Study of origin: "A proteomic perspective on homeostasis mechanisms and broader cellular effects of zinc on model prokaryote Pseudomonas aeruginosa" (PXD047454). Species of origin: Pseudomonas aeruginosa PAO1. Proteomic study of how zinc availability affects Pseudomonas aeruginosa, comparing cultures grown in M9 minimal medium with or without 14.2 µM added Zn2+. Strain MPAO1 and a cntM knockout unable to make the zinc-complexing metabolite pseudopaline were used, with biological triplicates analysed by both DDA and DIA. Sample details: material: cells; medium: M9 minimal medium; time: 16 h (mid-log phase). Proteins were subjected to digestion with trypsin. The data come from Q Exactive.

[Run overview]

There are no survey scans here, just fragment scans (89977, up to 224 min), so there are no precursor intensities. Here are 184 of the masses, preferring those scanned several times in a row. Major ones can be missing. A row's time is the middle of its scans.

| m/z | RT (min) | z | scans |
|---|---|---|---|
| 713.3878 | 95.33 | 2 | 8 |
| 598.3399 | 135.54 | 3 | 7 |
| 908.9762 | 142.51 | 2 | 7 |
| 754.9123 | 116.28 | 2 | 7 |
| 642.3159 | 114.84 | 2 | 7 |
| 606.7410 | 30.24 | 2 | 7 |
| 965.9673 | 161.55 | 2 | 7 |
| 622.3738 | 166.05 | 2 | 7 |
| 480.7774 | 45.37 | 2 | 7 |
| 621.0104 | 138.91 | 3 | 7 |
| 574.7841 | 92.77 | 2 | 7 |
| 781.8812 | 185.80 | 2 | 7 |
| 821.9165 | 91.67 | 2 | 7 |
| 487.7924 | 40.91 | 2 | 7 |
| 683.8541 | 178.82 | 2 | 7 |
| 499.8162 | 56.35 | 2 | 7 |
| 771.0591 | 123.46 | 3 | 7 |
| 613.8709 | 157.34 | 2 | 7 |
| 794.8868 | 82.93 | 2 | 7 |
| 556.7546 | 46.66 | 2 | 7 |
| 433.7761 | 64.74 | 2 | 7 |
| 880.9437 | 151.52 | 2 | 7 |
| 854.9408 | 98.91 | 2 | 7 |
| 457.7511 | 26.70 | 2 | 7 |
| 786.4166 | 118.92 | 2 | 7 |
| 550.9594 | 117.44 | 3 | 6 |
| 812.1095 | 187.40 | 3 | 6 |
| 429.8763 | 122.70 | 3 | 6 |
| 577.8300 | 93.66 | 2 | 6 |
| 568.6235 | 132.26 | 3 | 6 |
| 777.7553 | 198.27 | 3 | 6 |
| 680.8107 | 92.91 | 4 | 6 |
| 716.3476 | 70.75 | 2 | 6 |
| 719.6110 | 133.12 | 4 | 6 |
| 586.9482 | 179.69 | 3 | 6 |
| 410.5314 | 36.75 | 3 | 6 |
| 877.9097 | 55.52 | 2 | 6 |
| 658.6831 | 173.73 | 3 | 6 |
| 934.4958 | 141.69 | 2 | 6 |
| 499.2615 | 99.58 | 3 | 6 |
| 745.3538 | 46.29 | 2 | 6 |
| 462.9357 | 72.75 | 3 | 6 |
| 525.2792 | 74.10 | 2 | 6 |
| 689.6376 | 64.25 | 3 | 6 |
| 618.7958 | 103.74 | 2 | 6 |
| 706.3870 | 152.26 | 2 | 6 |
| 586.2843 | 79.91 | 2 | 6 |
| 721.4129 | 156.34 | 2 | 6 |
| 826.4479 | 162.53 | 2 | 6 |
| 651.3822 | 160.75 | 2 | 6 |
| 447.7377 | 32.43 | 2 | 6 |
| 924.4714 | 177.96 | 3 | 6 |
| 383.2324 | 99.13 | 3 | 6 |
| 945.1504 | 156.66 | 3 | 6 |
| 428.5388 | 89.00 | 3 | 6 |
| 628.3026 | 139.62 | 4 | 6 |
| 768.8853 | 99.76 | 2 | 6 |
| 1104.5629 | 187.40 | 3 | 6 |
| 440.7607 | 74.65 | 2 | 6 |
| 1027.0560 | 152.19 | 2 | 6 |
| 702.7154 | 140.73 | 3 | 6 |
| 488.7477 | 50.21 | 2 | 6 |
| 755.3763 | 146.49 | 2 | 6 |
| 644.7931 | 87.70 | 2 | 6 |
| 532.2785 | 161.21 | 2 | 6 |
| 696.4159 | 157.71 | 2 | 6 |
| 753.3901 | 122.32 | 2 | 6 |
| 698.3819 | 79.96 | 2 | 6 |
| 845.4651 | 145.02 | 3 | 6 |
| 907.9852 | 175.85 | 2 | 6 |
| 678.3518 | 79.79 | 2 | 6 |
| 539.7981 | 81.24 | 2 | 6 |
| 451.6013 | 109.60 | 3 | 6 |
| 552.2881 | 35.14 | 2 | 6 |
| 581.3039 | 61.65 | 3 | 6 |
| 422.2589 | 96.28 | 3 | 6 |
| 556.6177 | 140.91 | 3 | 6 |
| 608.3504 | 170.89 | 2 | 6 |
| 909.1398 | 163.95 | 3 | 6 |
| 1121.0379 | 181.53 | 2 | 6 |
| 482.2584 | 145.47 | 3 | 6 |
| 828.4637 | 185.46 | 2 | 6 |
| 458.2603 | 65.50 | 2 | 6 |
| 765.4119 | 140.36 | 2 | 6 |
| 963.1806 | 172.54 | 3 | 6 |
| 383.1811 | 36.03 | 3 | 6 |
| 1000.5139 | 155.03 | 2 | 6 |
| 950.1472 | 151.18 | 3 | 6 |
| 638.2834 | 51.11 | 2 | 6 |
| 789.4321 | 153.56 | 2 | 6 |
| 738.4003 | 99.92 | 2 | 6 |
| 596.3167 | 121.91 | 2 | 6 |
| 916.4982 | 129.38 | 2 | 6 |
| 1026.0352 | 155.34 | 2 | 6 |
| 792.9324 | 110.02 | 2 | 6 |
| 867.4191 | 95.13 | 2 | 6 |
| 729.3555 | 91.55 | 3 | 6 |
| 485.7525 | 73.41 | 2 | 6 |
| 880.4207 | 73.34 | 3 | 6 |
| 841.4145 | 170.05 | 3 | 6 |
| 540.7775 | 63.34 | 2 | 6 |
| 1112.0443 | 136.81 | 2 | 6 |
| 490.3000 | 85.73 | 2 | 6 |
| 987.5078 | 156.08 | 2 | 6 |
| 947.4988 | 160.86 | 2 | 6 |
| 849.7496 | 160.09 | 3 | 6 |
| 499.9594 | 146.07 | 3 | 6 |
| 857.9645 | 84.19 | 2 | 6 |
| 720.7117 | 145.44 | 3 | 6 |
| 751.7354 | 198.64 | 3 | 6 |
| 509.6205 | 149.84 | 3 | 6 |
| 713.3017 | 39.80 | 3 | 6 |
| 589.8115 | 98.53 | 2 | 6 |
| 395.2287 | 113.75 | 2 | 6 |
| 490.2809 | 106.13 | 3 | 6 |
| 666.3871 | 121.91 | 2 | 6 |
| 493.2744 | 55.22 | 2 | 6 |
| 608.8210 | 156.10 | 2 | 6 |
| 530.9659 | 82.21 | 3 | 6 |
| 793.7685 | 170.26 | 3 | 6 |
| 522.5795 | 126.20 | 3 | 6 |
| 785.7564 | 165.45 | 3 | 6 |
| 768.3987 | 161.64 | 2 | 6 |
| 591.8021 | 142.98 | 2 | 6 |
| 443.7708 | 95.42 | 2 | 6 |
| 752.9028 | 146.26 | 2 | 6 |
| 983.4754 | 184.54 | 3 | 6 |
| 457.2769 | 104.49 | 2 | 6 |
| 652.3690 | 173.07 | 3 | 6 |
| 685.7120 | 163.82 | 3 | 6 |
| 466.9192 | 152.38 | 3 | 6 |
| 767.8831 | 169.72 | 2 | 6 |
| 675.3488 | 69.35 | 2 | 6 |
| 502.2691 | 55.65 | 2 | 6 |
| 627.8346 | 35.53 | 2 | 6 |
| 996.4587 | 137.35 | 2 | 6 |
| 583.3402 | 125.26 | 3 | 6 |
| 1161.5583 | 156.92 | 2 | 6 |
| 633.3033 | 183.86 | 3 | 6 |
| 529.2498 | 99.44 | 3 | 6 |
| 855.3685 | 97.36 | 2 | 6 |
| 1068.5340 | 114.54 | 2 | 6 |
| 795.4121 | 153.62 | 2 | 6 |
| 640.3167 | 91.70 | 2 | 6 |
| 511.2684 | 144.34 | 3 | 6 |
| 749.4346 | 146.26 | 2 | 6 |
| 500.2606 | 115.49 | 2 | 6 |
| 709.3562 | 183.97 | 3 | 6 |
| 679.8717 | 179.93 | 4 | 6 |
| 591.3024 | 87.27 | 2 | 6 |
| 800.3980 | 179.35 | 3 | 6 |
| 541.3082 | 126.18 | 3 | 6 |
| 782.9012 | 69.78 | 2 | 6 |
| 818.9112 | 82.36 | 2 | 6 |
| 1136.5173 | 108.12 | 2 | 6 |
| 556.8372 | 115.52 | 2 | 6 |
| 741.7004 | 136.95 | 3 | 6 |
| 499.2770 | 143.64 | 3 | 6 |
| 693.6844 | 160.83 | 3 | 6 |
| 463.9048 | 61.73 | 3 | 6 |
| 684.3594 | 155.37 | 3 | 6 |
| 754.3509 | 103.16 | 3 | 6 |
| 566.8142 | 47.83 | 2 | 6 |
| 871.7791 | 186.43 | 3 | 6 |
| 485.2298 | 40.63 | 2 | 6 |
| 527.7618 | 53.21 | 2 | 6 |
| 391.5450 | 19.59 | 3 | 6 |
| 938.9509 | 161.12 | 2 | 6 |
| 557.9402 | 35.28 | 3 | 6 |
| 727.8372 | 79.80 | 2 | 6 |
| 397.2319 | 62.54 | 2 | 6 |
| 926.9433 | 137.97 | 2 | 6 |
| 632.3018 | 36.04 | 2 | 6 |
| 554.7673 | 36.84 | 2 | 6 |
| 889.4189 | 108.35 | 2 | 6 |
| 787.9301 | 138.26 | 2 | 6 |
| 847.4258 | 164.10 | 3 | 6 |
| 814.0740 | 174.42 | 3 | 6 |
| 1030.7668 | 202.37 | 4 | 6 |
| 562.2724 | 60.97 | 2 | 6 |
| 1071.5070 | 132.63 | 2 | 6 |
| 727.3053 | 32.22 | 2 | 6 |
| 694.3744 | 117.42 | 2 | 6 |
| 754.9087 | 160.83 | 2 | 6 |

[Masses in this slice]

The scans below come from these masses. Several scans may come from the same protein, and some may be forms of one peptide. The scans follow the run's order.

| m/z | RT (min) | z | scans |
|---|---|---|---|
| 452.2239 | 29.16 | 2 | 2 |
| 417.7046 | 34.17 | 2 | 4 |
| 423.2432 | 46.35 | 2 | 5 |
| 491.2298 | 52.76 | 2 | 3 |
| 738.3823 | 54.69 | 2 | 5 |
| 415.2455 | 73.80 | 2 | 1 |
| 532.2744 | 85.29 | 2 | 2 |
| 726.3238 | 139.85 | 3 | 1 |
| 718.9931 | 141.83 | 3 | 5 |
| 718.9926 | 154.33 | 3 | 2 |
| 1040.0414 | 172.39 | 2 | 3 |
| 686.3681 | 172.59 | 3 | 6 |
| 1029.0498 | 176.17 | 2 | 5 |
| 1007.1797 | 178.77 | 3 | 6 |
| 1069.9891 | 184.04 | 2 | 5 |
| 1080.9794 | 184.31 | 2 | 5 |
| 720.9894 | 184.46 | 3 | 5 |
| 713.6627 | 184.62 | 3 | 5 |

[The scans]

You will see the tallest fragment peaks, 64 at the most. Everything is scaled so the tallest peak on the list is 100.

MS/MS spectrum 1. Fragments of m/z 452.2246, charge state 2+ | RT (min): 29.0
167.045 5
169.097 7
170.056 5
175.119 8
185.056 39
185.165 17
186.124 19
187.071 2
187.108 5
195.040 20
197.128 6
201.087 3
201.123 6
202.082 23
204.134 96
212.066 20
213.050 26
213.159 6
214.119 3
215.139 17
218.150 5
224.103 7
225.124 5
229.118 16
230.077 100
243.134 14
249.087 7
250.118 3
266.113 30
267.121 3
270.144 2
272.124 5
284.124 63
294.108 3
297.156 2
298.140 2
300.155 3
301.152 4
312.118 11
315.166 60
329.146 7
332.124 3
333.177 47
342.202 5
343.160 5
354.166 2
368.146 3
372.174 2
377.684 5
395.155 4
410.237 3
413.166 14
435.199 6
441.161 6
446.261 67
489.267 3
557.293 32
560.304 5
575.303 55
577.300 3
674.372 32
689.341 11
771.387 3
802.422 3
Plausible peptides:
  DNVEIEGK, 99%
Source protein: Elongation factor G 1 (fusA, Q9HWD2)
Marked peaks: y2-H2O (186.124), internal EG (187.071), y2-NH3 (187.108), internal VE-CO (201.123), a2 (202.082), y2 (204.134), b2-H2O (212.066), b2-NH3 (213.050), internal NV (214.119), internal EI-CO (215.139), internal EI-H2O (225.124), internal VE (229.118), b2 (230.077), internal EI (243.134), internal IEG (300.155), a3 (301.152), b3-NH3 (312.118), y3-H2O (315.166), b3 (329.146), y3 (333.177), internal VEI (342.202), internal NVE (343.160), internal EIE-H2O (354.166), internal EIE (372.174), b4-NH3 (441.161), y4 (446.261), y5-H2O (557.293), y5 (575.303), y6 (674.372), y7-NH3 (771.387)

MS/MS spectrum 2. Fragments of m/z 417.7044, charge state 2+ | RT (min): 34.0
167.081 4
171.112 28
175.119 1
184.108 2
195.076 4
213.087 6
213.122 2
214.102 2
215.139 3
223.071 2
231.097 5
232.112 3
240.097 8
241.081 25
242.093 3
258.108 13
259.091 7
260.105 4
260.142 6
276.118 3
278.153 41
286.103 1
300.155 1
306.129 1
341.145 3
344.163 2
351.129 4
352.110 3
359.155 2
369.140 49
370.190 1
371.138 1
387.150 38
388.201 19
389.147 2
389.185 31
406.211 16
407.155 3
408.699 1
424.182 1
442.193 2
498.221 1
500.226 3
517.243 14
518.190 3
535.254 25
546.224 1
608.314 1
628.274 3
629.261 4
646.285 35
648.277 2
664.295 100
Plausible peptides:
  GIEEQMK, 99%
Source protein: Elongation factor G 1 (fusA, Q9HWD2)
Marked peaks: b2 (171.112), internal EE-CO (231.097), internal QM-CO (232.112), internal EQ-H2O (240.097), internal EE-H2O (241.081), internal EQ (258.108), internal EE (259.091), internal QM (260.105), y2-H2O (260.142), y2 (278.153), b3 (300.155), internal EEQ-H2O (369.140), internal EQM-H2O (371.138), internal EEQ (387.150), y3-H2O (388.201), internal EQM (389.147), y3-NH3 (389.185), y3 (406.211), p-H2O^2 (408.699), y4-H2O (517.243), internal EEQM (518.190), y4 (535.254), y5-H2O (646.285), y5 (664.295)

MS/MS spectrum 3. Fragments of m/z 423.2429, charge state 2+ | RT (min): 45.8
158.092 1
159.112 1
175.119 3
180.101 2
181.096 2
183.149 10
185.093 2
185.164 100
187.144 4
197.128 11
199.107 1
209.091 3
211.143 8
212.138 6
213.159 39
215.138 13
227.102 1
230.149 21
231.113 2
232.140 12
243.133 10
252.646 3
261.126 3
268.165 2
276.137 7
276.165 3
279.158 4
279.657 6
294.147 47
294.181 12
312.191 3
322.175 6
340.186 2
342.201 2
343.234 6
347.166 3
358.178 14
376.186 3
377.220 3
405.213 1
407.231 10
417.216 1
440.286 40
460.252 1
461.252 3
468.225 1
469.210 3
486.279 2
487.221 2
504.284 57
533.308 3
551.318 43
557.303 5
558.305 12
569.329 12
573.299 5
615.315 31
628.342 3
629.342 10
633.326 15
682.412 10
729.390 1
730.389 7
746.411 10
Plausible peptides:
  VLEPIM(ox)K, 98%
Source protein: Elongation factor G 1 (fusA, Q9HWD2)
Marked peaks: internal PI-CO (183.149), a2 (185.164), internal EP-CO (199.107), internal EP-H2O (209.091), internal PI (211.143), b2 (213.159), internal EP (227.102), y2-CH4SO (230.149), internal LE (243.133), y4^2 (252.646), internal IM(ox) (261.126), y2-H2O (276.137), y2 (294.147), internal LEP-H2O (322.175), internal LEP (340.186), b3 (342.201), y3-CH4SO (343.234), internal PIM(ox) (358.178), y3 (407.231), y4-CH4SO (440.286), internal EPIM(ox) (487.221), y4 (504.284), y5-CH4SO (569.329), y5-H2O (615.315), y5 (633.326), y6-CH4SO (682.412), y6-NH3 (729.390), y6 (746.411)
Likely also present: ITAPIDGR [z=2] - y1 (175.119), b2 (215.138), y2 (232.140), y3 (347.166), y4 (460.252), y5 (557.303), y6 (628.342)

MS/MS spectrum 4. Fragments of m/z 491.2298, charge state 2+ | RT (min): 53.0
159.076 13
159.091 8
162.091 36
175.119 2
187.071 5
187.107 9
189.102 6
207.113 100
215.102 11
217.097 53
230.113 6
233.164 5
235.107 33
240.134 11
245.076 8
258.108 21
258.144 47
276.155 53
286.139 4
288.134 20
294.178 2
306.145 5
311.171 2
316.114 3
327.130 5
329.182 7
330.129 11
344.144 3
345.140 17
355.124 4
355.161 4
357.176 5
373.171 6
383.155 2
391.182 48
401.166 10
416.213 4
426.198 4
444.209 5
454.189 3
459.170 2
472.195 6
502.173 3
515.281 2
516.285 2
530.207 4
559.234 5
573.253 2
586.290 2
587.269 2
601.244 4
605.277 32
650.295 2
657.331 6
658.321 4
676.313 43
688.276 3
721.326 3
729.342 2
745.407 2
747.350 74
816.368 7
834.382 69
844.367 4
Plausible peptides:
  FSAADVDEK, 99%
Source protein: Elongation factor G 1 (fusA, Q9HWD2)
Marked peaks: internal SA (159.076), internal AD (187.071), internal DV-CO (187.107), a2 (207.113), internal DV (215.102), b2-H2O (217.097), internal SAA (230.113), b2 (235.107), internal DE (245.076), internal AAD (258.108), y2-H2O (258.144), y2 (276.155), internal ADV (286.139), b3-H2O (288.134), b3 (306.145), internal DVD (330.129), internal VDE (344.144), internal SAAD (345.140), internal AADV (357.176), y3-H2O (373.171), y3 (391.182), internal ADVD (401.166), internal DVDE (459.170), y5-H2O (587.269), y5 (605.277), y6 (676.313), y7-H2O (729.342), y7 (747.350), y8-H2O (816.368), y8 (834.382)

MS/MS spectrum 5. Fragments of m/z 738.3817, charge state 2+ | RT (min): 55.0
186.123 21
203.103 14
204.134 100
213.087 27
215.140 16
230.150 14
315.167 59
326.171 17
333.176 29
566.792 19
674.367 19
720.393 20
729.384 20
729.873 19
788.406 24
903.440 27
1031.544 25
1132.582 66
Against scan 1, this peptide measures about 572.31 Da heavier. Recurring here: that scan's y2, y3 and y6.
Plausible peptides:
  ETITKDNVEIEGK, 99%
Source protein: Elongation factor G 1 (fusA, Q9HWD2)
Marked peaks: y2-H2O (186.123), a2 (203.103), y2 (204.134), b2-H2O (213.087), internal TI (215.140), internal TK (230.150), y3-H2O (315.167), b3-H2O (326.171), y3 (333.176), y10^2 (566.792), y6 (674.367), p-H2O^2 (729.384), p-NH3^2 (729.873), y7 (788.406), y8 (903.440), y9 (1031.544), y10 (1132.582)

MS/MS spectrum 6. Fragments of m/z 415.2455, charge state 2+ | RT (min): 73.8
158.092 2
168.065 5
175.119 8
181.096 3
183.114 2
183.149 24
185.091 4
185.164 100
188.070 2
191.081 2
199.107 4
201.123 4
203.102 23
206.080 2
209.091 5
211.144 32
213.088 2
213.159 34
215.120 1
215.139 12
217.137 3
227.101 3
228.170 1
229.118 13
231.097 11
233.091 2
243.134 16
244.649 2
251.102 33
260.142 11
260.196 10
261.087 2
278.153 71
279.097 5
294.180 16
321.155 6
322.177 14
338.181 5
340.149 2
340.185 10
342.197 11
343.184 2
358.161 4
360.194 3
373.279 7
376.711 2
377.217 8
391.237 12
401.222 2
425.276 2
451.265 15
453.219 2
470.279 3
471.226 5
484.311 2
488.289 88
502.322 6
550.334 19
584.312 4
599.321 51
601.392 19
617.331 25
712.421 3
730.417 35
Relative to scan 3, this peptide measures about 15.99 Da lighter. The peaks in common include that scan's b2 and b3. Moved by the same mass, divided by the ion's charge: that scan's y2 to 278.153, y3 to 391.237, y4 to 488.289, y4^2 to 244.649, y5 to 617.331.
Plausible peptides:
  VLEPIMK, 98%
Source protein: Elongation factor G 1 (fusA, Q9HWD2)
Marked peaks: internal PI-CO (183.149), a2 (185.164), internal EP-CO (199.107), internal EP-H2O (209.091), internal PI (211.144), b2 (213.159), internal LE-CO (215.139), internal EP (227.101), internal LE (243.134), y4^2 (244.649), y2-H2O (260.142), y2 (278.153), internal LEP-H2O (322.177), internal LEP (340.185), b3 (342.197), y3 (391.237), y4-H2O (470.279), internal EPIM (471.226), y4 (488.289), y5-H2O (599.321), y5 (617.331), y6 (730.417)

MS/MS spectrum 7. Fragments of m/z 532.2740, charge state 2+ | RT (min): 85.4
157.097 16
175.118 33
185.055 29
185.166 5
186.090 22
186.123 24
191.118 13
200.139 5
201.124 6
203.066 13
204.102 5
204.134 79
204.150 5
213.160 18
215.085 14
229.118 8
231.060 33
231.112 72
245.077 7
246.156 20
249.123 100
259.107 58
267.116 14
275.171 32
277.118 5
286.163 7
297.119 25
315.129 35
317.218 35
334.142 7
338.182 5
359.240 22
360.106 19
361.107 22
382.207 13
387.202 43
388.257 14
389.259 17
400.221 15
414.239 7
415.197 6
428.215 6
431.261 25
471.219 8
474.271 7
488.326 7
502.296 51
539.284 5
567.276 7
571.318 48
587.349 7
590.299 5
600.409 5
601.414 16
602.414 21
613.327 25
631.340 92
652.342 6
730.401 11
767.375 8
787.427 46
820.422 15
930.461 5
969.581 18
Plausible peptides:
  EFGVEANIGK, 99%
Source protein: Elongation factor G 1 (fusA, Q9HWD2) (or a close relative)
Marked peaks: y2-H2O (186.123), y2 (204.134), a2 (249.123), b2-H2O (259.107), b2 (277.118), internal EAN-H2O (297.119), internal EAN (315.129), y3 (317.218), b3 (334.142), b4-H2O (415.197), internal EANI (428.215), y4 (431.261), y5 (502.296), y6-H2O (613.327), y6 (631.340), y7 (730.401), y8 (787.427)

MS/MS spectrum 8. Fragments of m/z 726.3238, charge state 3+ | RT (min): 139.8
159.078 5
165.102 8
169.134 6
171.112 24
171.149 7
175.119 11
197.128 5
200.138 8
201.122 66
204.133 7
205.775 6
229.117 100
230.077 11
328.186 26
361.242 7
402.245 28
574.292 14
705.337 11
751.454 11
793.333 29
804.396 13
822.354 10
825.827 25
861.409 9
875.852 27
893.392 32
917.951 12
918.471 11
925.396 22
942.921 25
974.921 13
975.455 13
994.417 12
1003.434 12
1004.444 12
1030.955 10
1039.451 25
Plausible peptides:
  VEVVTPEDYM(ox)GDVMGDLNR with a sodium ion in place of a proton (+21.982 Da); the site is not settled, 90%
Source protein: Elongation factor G 1 (fusA, Q9HWD2) (or a close relative)
Marked peaks: y1 (175.119), a2 (201.122), b2 (229.117), b3 (328.186), y3 (402.245), y5 (574.292), y6 (705.337), y7 (804.396), y15^2 (875.852), y17-CH4SO^2 (942.921), y17^2 (974.921), y18^2 (1039.451)

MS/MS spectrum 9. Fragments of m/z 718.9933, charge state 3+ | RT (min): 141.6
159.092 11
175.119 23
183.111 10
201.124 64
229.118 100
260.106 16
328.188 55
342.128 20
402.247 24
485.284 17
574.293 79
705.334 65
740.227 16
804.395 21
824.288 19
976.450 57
Compared with scan 8, the neutral mass is about 21.99 Da lighter. Recurring here: scan 8's b2, b3, y1, y3, y5, y6 and y7.
Plausible peptides:
  VEVVTPEDYM(ox)GDVMGDLNR, 90%
Source protein: Elongation factor G 1 (fusA, Q9HWD2) (or a close relative)
Marked peaks: y1 (175.119), a2 (201.124), b2 (229.118), b3 (328.188), internal PED (342.128), y3 (402.247), y5 (574.293), y6 (705.334), y7 (804.395), y9 (976.450)

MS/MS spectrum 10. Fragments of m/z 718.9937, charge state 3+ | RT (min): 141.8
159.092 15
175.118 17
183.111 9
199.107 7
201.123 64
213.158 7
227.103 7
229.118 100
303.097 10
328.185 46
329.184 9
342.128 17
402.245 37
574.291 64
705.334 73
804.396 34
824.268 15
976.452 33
Same precursor as scan 9 and at about the same time. The peaks in common include scan 9's b2, b3, y1, y3, y5, y6, y7 and y9.
Plausible peptides:
  VEVVTPEDYM(ox)GDVMGDLNR, 90%
Source protein: Elongation factor G 1 (fusA, Q9HWD2) (or a close relative)
Marked peaks: y1 (175.118), internal TP (199.107), a2 (201.123), internal PE (227.103), b2 (229.118), b3 (328.185), internal PED (342.128), y3 (402.245), y5 (574.291), y6 (705.334), y7 (804.396), y9 (976.452)

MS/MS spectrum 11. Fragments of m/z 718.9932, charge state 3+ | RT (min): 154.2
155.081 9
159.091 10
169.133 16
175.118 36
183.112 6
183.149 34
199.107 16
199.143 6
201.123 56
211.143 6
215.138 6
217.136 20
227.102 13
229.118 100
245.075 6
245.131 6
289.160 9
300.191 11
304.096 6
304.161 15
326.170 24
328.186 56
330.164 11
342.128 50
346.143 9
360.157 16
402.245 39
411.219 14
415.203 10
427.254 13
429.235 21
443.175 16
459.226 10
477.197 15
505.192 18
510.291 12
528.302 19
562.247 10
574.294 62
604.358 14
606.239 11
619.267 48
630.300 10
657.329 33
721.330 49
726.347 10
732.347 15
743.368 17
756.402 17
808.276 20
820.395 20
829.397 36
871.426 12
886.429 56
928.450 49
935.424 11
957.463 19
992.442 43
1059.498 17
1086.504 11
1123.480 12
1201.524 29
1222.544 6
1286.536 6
Same precursor as scan 9, but 13 min later. A modification may sit on another residue here, which would move the fragments between the two sites. Shared peaks include scan 9's b2, b3, y1, y3 and y5.
Plausible peptides:
  VEVVTPEDYMGDVM(ox)GDLNR, 99%
Source protein: Elongation factor G 1 (fusA, Q9HWD2) (or a close relative)
Marked peaks: y1 (175.118), internal TP (199.107), internal VV (199.143), a2 (201.123), internal PE (227.102), b2 (229.118), internal ED (245.075), y2 (289.160), a3 (300.191), internal MGD (304.096), b3 (328.186), internal PED (342.128), y3 (402.245), b4 (427.254), internal EVVT (429.235), internal TPED (443.175), internal PEDY (505.192), b5-H2O (510.291), b5 (528.302), y10^2 (562.247), y5 (574.294), y6-CH4SO (657.329), y6 (721.330), y7-CH4SO (756.402), y7 (820.395), y8-CH4SO (871.426), y9-CH4SO (928.450), y8 (935.424), y9 (992.442), y10 (1123.480), y11-CH4SO (1222.544), y11 (1286.536)
Likely also present: IMDVLGNPIDEAGPIGEEER [z=3] - b2 (245.131), y2 (304.161), b3 (360.157), b4 (459.226), y5 (619.267), y6 (732.347), b7 (743.368), y7 (829.397), y8 (886.429), y9 (957.463), y10 (1086.504), y11 (1201.524)

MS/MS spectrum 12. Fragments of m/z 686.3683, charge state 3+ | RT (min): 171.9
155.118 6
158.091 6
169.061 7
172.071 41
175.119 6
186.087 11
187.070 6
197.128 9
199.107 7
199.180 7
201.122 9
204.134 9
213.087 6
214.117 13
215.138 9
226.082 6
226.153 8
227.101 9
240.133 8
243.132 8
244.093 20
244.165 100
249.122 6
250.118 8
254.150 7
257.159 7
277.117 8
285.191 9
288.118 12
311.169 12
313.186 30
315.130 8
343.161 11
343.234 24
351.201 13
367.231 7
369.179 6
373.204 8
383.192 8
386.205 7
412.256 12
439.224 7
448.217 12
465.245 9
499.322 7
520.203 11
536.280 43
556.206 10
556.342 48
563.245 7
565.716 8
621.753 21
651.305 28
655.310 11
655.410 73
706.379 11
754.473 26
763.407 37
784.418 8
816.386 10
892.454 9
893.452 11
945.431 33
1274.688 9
Plausible peptides:
  GNITEGLVFENEVVGGVVPK, 90%
Source protein: Elongation factor G 1 (fusA, Q9HWD2)
Marked peaks: b2 (172.071), internal VGG (214.117), y2-H2O (226.153), y2 (244.165), a3 (257.159), internal TEG (288.118), internal VVGG (313.186), internal NEV (343.161), y3 (343.234), b4-NH3 (369.179), b4 (386.205), y5 (499.322), internal FENE (520.203), y6 (556.342), y7 (655.410), y8 (754.473), y15-NH3^2 (763.407), b8 (784.418)

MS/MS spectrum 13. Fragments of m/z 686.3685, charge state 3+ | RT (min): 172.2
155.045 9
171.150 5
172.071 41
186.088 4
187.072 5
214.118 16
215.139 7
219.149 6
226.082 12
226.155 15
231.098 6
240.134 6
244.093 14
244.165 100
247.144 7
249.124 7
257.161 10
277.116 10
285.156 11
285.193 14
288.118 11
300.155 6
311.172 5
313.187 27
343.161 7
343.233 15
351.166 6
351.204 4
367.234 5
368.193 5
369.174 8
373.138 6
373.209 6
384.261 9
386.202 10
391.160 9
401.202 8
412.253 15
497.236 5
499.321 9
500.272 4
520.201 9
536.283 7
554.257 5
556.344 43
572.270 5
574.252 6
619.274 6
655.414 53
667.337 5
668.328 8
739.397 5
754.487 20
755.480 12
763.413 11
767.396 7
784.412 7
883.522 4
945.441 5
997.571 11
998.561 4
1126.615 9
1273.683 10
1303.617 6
Same precursor as scan 12 and at about the same time. Shared peaks include scan 12's b4, b8, y2, y3, y5, y6, y7 and y8.
Plausible peptides:
  GNITEGLVFENEVVGGVVPK, 99%
Source protein: Elongation factor G 1 (fusA, Q9HWD2)
Marked peaks: b2-NH3 (155.045), b2 (172.071), internal EG (187.072), internal VGG (214.118), internal IT (215.139), internal VF-CO (219.149), internal EN-H2O (226.082), y2-H2O (226.155), internal TE (231.098), internal EN (244.093), y2 (244.165), internal VF (247.144), internal FE-CO (249.124), a3 (257.161), internal FE (277.116), b3 (285.156), internal TEG (288.118), internal EGL (300.155), internal VVGG (313.187), internal NEV (343.161), y3 (343.233), b4-H2O (368.193), b4-NH3 (369.174), internal ENE (373.138), b4 (386.202), internal FEN (391.160), internal ITEG (401.202), b5-H2O (497.236), y5 (499.321), internal FENE (520.201), b6-H2O (554.257), y6 (556.344), b6 (572.270), y7 (655.414), b7-H2O (667.337), b7-NH3 (668.328), y8 (754.487), y15-NH3^2 (763.413), b8-NH3 (767.396), b8 (784.412), y9 (883.522), y10 (997.571), y11 (1126.615), y12 (1273.683), b12 (1303.617)

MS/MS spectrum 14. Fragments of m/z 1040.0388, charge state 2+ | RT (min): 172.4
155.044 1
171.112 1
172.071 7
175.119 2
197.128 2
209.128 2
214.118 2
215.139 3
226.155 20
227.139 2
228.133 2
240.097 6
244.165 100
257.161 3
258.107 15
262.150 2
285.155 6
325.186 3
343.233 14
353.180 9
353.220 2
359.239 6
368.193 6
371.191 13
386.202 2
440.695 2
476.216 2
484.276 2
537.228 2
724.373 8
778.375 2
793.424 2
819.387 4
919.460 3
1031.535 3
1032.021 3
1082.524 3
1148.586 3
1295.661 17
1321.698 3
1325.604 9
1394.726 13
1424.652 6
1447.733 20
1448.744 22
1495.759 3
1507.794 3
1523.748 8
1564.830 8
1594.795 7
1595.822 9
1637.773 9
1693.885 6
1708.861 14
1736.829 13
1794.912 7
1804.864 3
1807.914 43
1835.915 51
Compared with scan 13, this peptide measures about 21.98 Da heavier. Recurring here: scan 13's b2, b3, b4, y2 and y3. Shifted by that mass: that scan's b12 to 1325.604, y11 to 1148.586, y12 to 1295.661.
Plausible peptides:
  GNITEGLVFENEVVGGVVPK + a sodium ion in place of a proton (+21.982 Da) (site open), 90%
Source protein: Elongation factor G 1 (fusA, Q9HWD2)
Marked peaks: b2-NH3 (155.044), internal GL (171.112), b2 (172.071), internal VP (197.128), internal VGG (214.118), internal IT (215.139), y2-H2O (226.155), y2-NH3 (227.139), internal NI (228.133), y2 (244.165), a3 (257.161), b3 (285.155), y3 (343.233), internal GVVP (353.220), b4-H2O (368.193), b4 (386.202), p-NH3^2 (1031.535), b10 (1082.524), y11 (1148.586), y12 (1295.661), b12 (1325.604), y13 (1394.726), b13 (1424.652), y14 (1507.794), b14 (1523.748), y15 (1564.830), b16 (1637.773), y16 (1693.885), b17 (1736.829), y17 (1794.912), a18 (1807.914), b18 (1835.915)

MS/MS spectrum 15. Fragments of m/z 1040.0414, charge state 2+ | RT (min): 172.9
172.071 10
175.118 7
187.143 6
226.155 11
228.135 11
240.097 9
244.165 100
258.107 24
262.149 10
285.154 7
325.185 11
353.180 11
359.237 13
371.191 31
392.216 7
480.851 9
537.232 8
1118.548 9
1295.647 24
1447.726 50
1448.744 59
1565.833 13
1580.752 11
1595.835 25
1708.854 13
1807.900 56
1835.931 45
Plausible peptides:
  EQIIFPEIDYDKIDALR selected as M+1, 85%
  something else, 15%
Source protein: Large ribosomal subunit protein uL5 (rplE, Q9HWE7)
Marked peaks: y1 (175.118), b2-H2O (240.097), b2 (258.107), b3-H2O (353.180), y3 (359.237), b3 (371.191), y12 (1447.726)

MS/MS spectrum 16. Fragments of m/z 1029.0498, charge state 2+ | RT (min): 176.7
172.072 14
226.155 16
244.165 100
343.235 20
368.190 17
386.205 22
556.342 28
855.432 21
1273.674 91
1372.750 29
Same neutral mass as scan 13, at another charge, but 5 min later. Recurring here: that scan's b2, b4, y2, y3, y6 and y12.
Plausible peptides:
  GNITEGLVFENEVVGGVVPK, 90%
Source protein: Elongation factor G 1 (fusA, Q9HWD2)
Marked peaks: b2 (172.072), y2-H2O (226.155), y2 (244.165), y3 (343.235), b4-H2O (368.190), b4 (386.205), y6 (556.342), y12 (1273.674), y13 (1372.750)

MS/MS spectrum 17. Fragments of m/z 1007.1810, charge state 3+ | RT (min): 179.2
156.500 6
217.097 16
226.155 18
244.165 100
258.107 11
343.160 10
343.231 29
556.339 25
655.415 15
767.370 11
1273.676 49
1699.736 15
Compared with scan 16, the neutral mass is about 962.44 Da heavier. Shared peaks include scan 16's y2, y3, y6 and y12.
Plausible peptides:
  FSAADVDEKGNITEGLVFENEVVGGVVPK, 60%
  something else, 40%
Source protein: Elongation factor G 1 (fusA, Q9HWD2), if the peptide is right
Marked peaks: b2-H2O (217.097), y2-H2O (226.155), y2 (244.165), internal AAD (258.107), internal NEV (343.160), y3 (343.231), y6 (556.339), y7 (655.415), y12 (1273.676)

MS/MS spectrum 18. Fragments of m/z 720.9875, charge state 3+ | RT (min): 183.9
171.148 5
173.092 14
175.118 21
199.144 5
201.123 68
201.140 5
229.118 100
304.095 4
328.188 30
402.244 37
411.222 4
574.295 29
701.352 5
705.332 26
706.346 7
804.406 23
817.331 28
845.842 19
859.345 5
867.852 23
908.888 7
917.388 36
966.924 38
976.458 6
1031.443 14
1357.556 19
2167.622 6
Compared with scan 8, the neutral mass is about 16.01 Da lighter. Recurring here: scan 8's b2, b3, y1, y3, y5, y6 and y7. Shifted by that mass, divided by the ion's charge: that scan's y15^2 to 867.852, y17^2 to 966.924, y18^2 to 1031.443.
Plausible peptides:
  VEVVTPEDYMGDVMGDLNR with a sodium ion in place of a proton (+21.982 Da) (unlocalised), 90%
Source protein: Elongation factor G 1 (fusA, Q9HWD2) (or a close relative)
Marked peaks: internal VV-CO (171.148), y1 (175.118), internal VV (199.144), a2 (201.123), b2 (229.118), internal MGD (304.095), b3 (328.188), y3 (402.244), y5 (574.295), y6 (705.332), y7 (804.406), y14^2 (817.331), y15-NH3^2 (859.345), y15^2 (867.852), y16^2 (917.388), y17^2 (966.924), y9 (976.458), y18^2 (1031.443), b12 (1357.556)

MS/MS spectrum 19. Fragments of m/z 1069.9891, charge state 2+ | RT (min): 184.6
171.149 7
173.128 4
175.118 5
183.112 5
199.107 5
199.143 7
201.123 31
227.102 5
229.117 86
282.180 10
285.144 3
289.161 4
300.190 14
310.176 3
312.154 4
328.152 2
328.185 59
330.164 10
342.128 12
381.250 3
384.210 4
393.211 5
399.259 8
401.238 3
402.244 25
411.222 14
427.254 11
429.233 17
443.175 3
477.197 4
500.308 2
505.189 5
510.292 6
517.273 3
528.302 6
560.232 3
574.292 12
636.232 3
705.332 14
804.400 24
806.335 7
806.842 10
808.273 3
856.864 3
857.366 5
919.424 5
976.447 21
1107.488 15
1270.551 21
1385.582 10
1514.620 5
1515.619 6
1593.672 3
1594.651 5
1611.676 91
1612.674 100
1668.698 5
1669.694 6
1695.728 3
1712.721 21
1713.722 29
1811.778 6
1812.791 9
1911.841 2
Compared with scan 11, the neutral mass is about 15.99 Da lighter. Recurring here: that scan's b2, b3, b4, b5, y1, y2, y3 and y5. Shifted by that mass: that scan's y6 to 705.332, y7 to 804.400, y8 to 919.424, y9 to 976.447, y10 to 1107.488.
Plausible peptides:
  VEVVTPEDYMGDVMGDLNR, 99%
Source protein: Elongation factor G 1 (fusA, Q9HWD2) (or a close relative)
Marked peaks: internal VV-CO (171.149), y1 (175.118), internal TP (199.107), internal VV (199.143), a2 (201.123), internal PE (227.102), b2 (229.117), y2 (289.161), a3 (300.190), b3-H2O (310.176), b3 (328.185), internal PED (342.128), a4 (399.259), y3 (402.244), b4 (427.254), internal EVVT (429.233), internal TPED (443.175), a5 (500.308), internal PEDY (505.189), b5-H2O (510.292), y4 (517.273), b5 (528.302), y5 (574.292), internal PEDYM (636.232), y6 (705.332), y7 (804.400), y14^2 (806.335), y14^2 isotope (806.842), y15^2 (856.864), y15^2 isotope (857.366), y8 (919.424), y9 (976.447), y10 (1107.488), y11 (1270.551), y12 (1385.582), y13 (1514.620), y13 isotope (1515.619), y14-H2O (1593.672), y14-NH3 (1594.651), y14 (1611.676), y14 isotope (1612.674), y15 (1712.721), y15 isotope (1713.722), y16 (1811.778), y16 isotope (1812.791)

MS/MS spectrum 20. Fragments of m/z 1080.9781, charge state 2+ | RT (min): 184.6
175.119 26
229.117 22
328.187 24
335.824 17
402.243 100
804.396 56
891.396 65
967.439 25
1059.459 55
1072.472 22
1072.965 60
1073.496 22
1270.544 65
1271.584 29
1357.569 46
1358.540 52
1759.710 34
Plausible peptides:
  VEVVTPEDYMGDVMGDLNR plus a sodium ion in place of a proton (+21.982 Da), site not determined, 40%
  something else, 60%
Source protein: Elongation factor G 1 (fusA, Q9HWD2) (or a close relative), if the peptide is right
Marked peaks: y1 (175.119), b2 (229.117), b3 (328.187), y3 (402.243), y7 (804.396), b8 (891.396), p-NH3^2 (1072.472), y11 (1270.544), b12 (1357.569), b16 (1759.710)

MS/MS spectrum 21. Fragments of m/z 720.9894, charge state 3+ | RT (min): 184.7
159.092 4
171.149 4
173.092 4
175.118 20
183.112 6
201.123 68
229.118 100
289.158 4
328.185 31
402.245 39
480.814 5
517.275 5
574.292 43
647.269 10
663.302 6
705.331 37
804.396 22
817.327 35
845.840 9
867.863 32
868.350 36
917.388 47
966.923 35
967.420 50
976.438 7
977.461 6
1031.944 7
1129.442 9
The same precursor as scan 18. The peaks in common include scan 18's y5, y6, y7, y9, y14^2, y15^2, y16^2 and y17^2.
Plausible peptides:
  VEVVTPEDYMGDVMGDLNR with a sodium ion in place of a proton (+21.982 Da) (unlocalised), 90%
Source protein: Elongation factor G 1 (fusA, Q9HWD2) (or a close relative)
Marked peaks: y1 (175.118), a2 (201.123), b2 (229.118), y2 (289.158), b3 (328.185), y3 (402.245), y4 (517.275), y5 (574.292), y6 (705.331), y7 (804.396), y14^2 (817.327), y15^2 (867.863), y16^2 (917.388), y17^2 (966.923), y17^2 isotope (967.420), y9 (976.438)

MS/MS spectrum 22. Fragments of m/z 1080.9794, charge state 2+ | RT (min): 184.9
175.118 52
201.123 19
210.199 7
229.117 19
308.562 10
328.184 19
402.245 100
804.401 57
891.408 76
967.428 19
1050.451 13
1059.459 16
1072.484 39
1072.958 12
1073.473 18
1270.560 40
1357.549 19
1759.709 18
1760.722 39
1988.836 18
Plausible peptides:
  VEVVTPEDYMGDVMGDLNR with a sodium ion in place of a proton (+21.982 Da) (unlocalised), 40%
  something else, 60%
Source protein: Elongation factor G 1 (fusA, Q9HWD2) (or a close relative), if the peptide is right
Marked peaks: y1 (175.118), a2 (201.123), b2 (229.117), b3 (328.184), y3 (402.245), y7 (804.401), b8 (891.408), y11 (1270.560), b12 (1357.549), b16 (1759.709)

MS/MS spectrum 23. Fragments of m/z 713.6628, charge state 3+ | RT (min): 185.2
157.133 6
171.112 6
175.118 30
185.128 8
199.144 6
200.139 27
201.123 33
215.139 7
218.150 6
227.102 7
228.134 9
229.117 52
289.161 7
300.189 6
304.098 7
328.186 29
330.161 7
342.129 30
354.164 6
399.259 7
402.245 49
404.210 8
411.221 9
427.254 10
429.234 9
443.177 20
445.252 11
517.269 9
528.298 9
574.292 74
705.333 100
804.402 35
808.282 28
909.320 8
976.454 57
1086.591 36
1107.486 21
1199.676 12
Same neutral mass as scan 19, at another charge. The peaks in common include scan 19's y2, y3, y4, y5, y6, y7, y9 and y10.
Plausible peptides:
  VEVVTPEDYMGDVMGDLNR, 99%
Source protein: Elongation factor G 1 (fusA, Q9HWD2) (or a close relative)
Marked peaks: y1 (175.118), internal VV (199.144), internal LN-CO (200.139), a2 (201.123), internal PE (227.102), internal LN (228.134), b2 (229.117), y2 (289.161), a3 (300.189), b3 (328.186), internal PED (342.129), a4 (399.259), y3 (402.245), b4 (427.254), internal EVVT (429.234), internal TPED (443.177), y4 (517.269), b5 (528.298), y5 (574.292), y6 (705.333), y7 (804.402), y9 (976.454), y10 (1107.486)

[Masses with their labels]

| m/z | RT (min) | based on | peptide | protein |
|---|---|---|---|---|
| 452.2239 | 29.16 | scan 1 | DNVEIEGK | fusA |
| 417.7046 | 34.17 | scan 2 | GIEEQMK | fusA |
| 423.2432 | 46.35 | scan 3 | VLEPIM(ox)K | fusA |
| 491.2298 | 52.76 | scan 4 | FSAADVDEK | fusA |
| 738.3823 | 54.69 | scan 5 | ETITKDNVEIEGK | fusA |
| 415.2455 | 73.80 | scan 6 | VLEPIMK | fusA |
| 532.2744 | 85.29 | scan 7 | EFGVEANIGK | fusA (or a close relative) |
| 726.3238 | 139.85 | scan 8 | VEVVTPEDYM(ox)GDVMGDLNR, carrying a sodium ion in place of a proton (+21.982 Da) at an undetermined site | fusA (or a close relative) |
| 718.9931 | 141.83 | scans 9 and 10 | VEVVTPEDYM(ox)GDVMGDLNR | fusA (or a close relative) |
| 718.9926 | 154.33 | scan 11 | VEVVTPEDYMGDVM(ox)GDLNR | fusA (or a close relative) |
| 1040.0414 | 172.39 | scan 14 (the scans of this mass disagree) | GNITEGLVFENEVVGGVVPK and a sodium ion in place of a proton (+21.982 Da), position not fixed by the fragments | fusA |
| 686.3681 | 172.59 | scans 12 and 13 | GNITEGLVFENEVVGGVVPK | fusA |
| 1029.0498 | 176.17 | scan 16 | GNITEGLVFENEVVGGVVPK | fusA |
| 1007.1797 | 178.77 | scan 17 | FSAADVDEKGNITEGLVFENEVVGGVVPK (uncertain) | fusA, if the peptide is right |
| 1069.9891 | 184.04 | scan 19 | VEVVTPEDYMGDVMGDLNR | fusA (or a close relative) |
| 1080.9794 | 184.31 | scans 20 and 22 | VEVVTPEDYMGDVMGDLNR plus a sodium ion in place of a proton (+21.982 Da), site not determined (only a guess) | fusA (or a close relative), if the peptide is right |
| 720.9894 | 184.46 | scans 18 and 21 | VEVVTPEDYMGDVMGDLNR + a sodium ion in place of a proton (+21.982 Da) (site open) | fusA (or a close relative) |
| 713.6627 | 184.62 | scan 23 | VEVVTPEDYMGDVMGDLNR | fusA (or a close relative) |

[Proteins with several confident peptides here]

- Scans 1, 2, 3, 4, 5, 6, 7, 8, 9, 10, 11, 12, 13, 14, 16, 18, 19, 21 and 23: 8 peptides of Elongation factor G 1 (fusA, Q9HWD2). These scans cover residues 476-485, 492-504, 522-550, 559-565 and 615-640 of its 706 residues. 2 of the peptides could also come from a close relative. Scans 17, 20 and 22 may belong here too.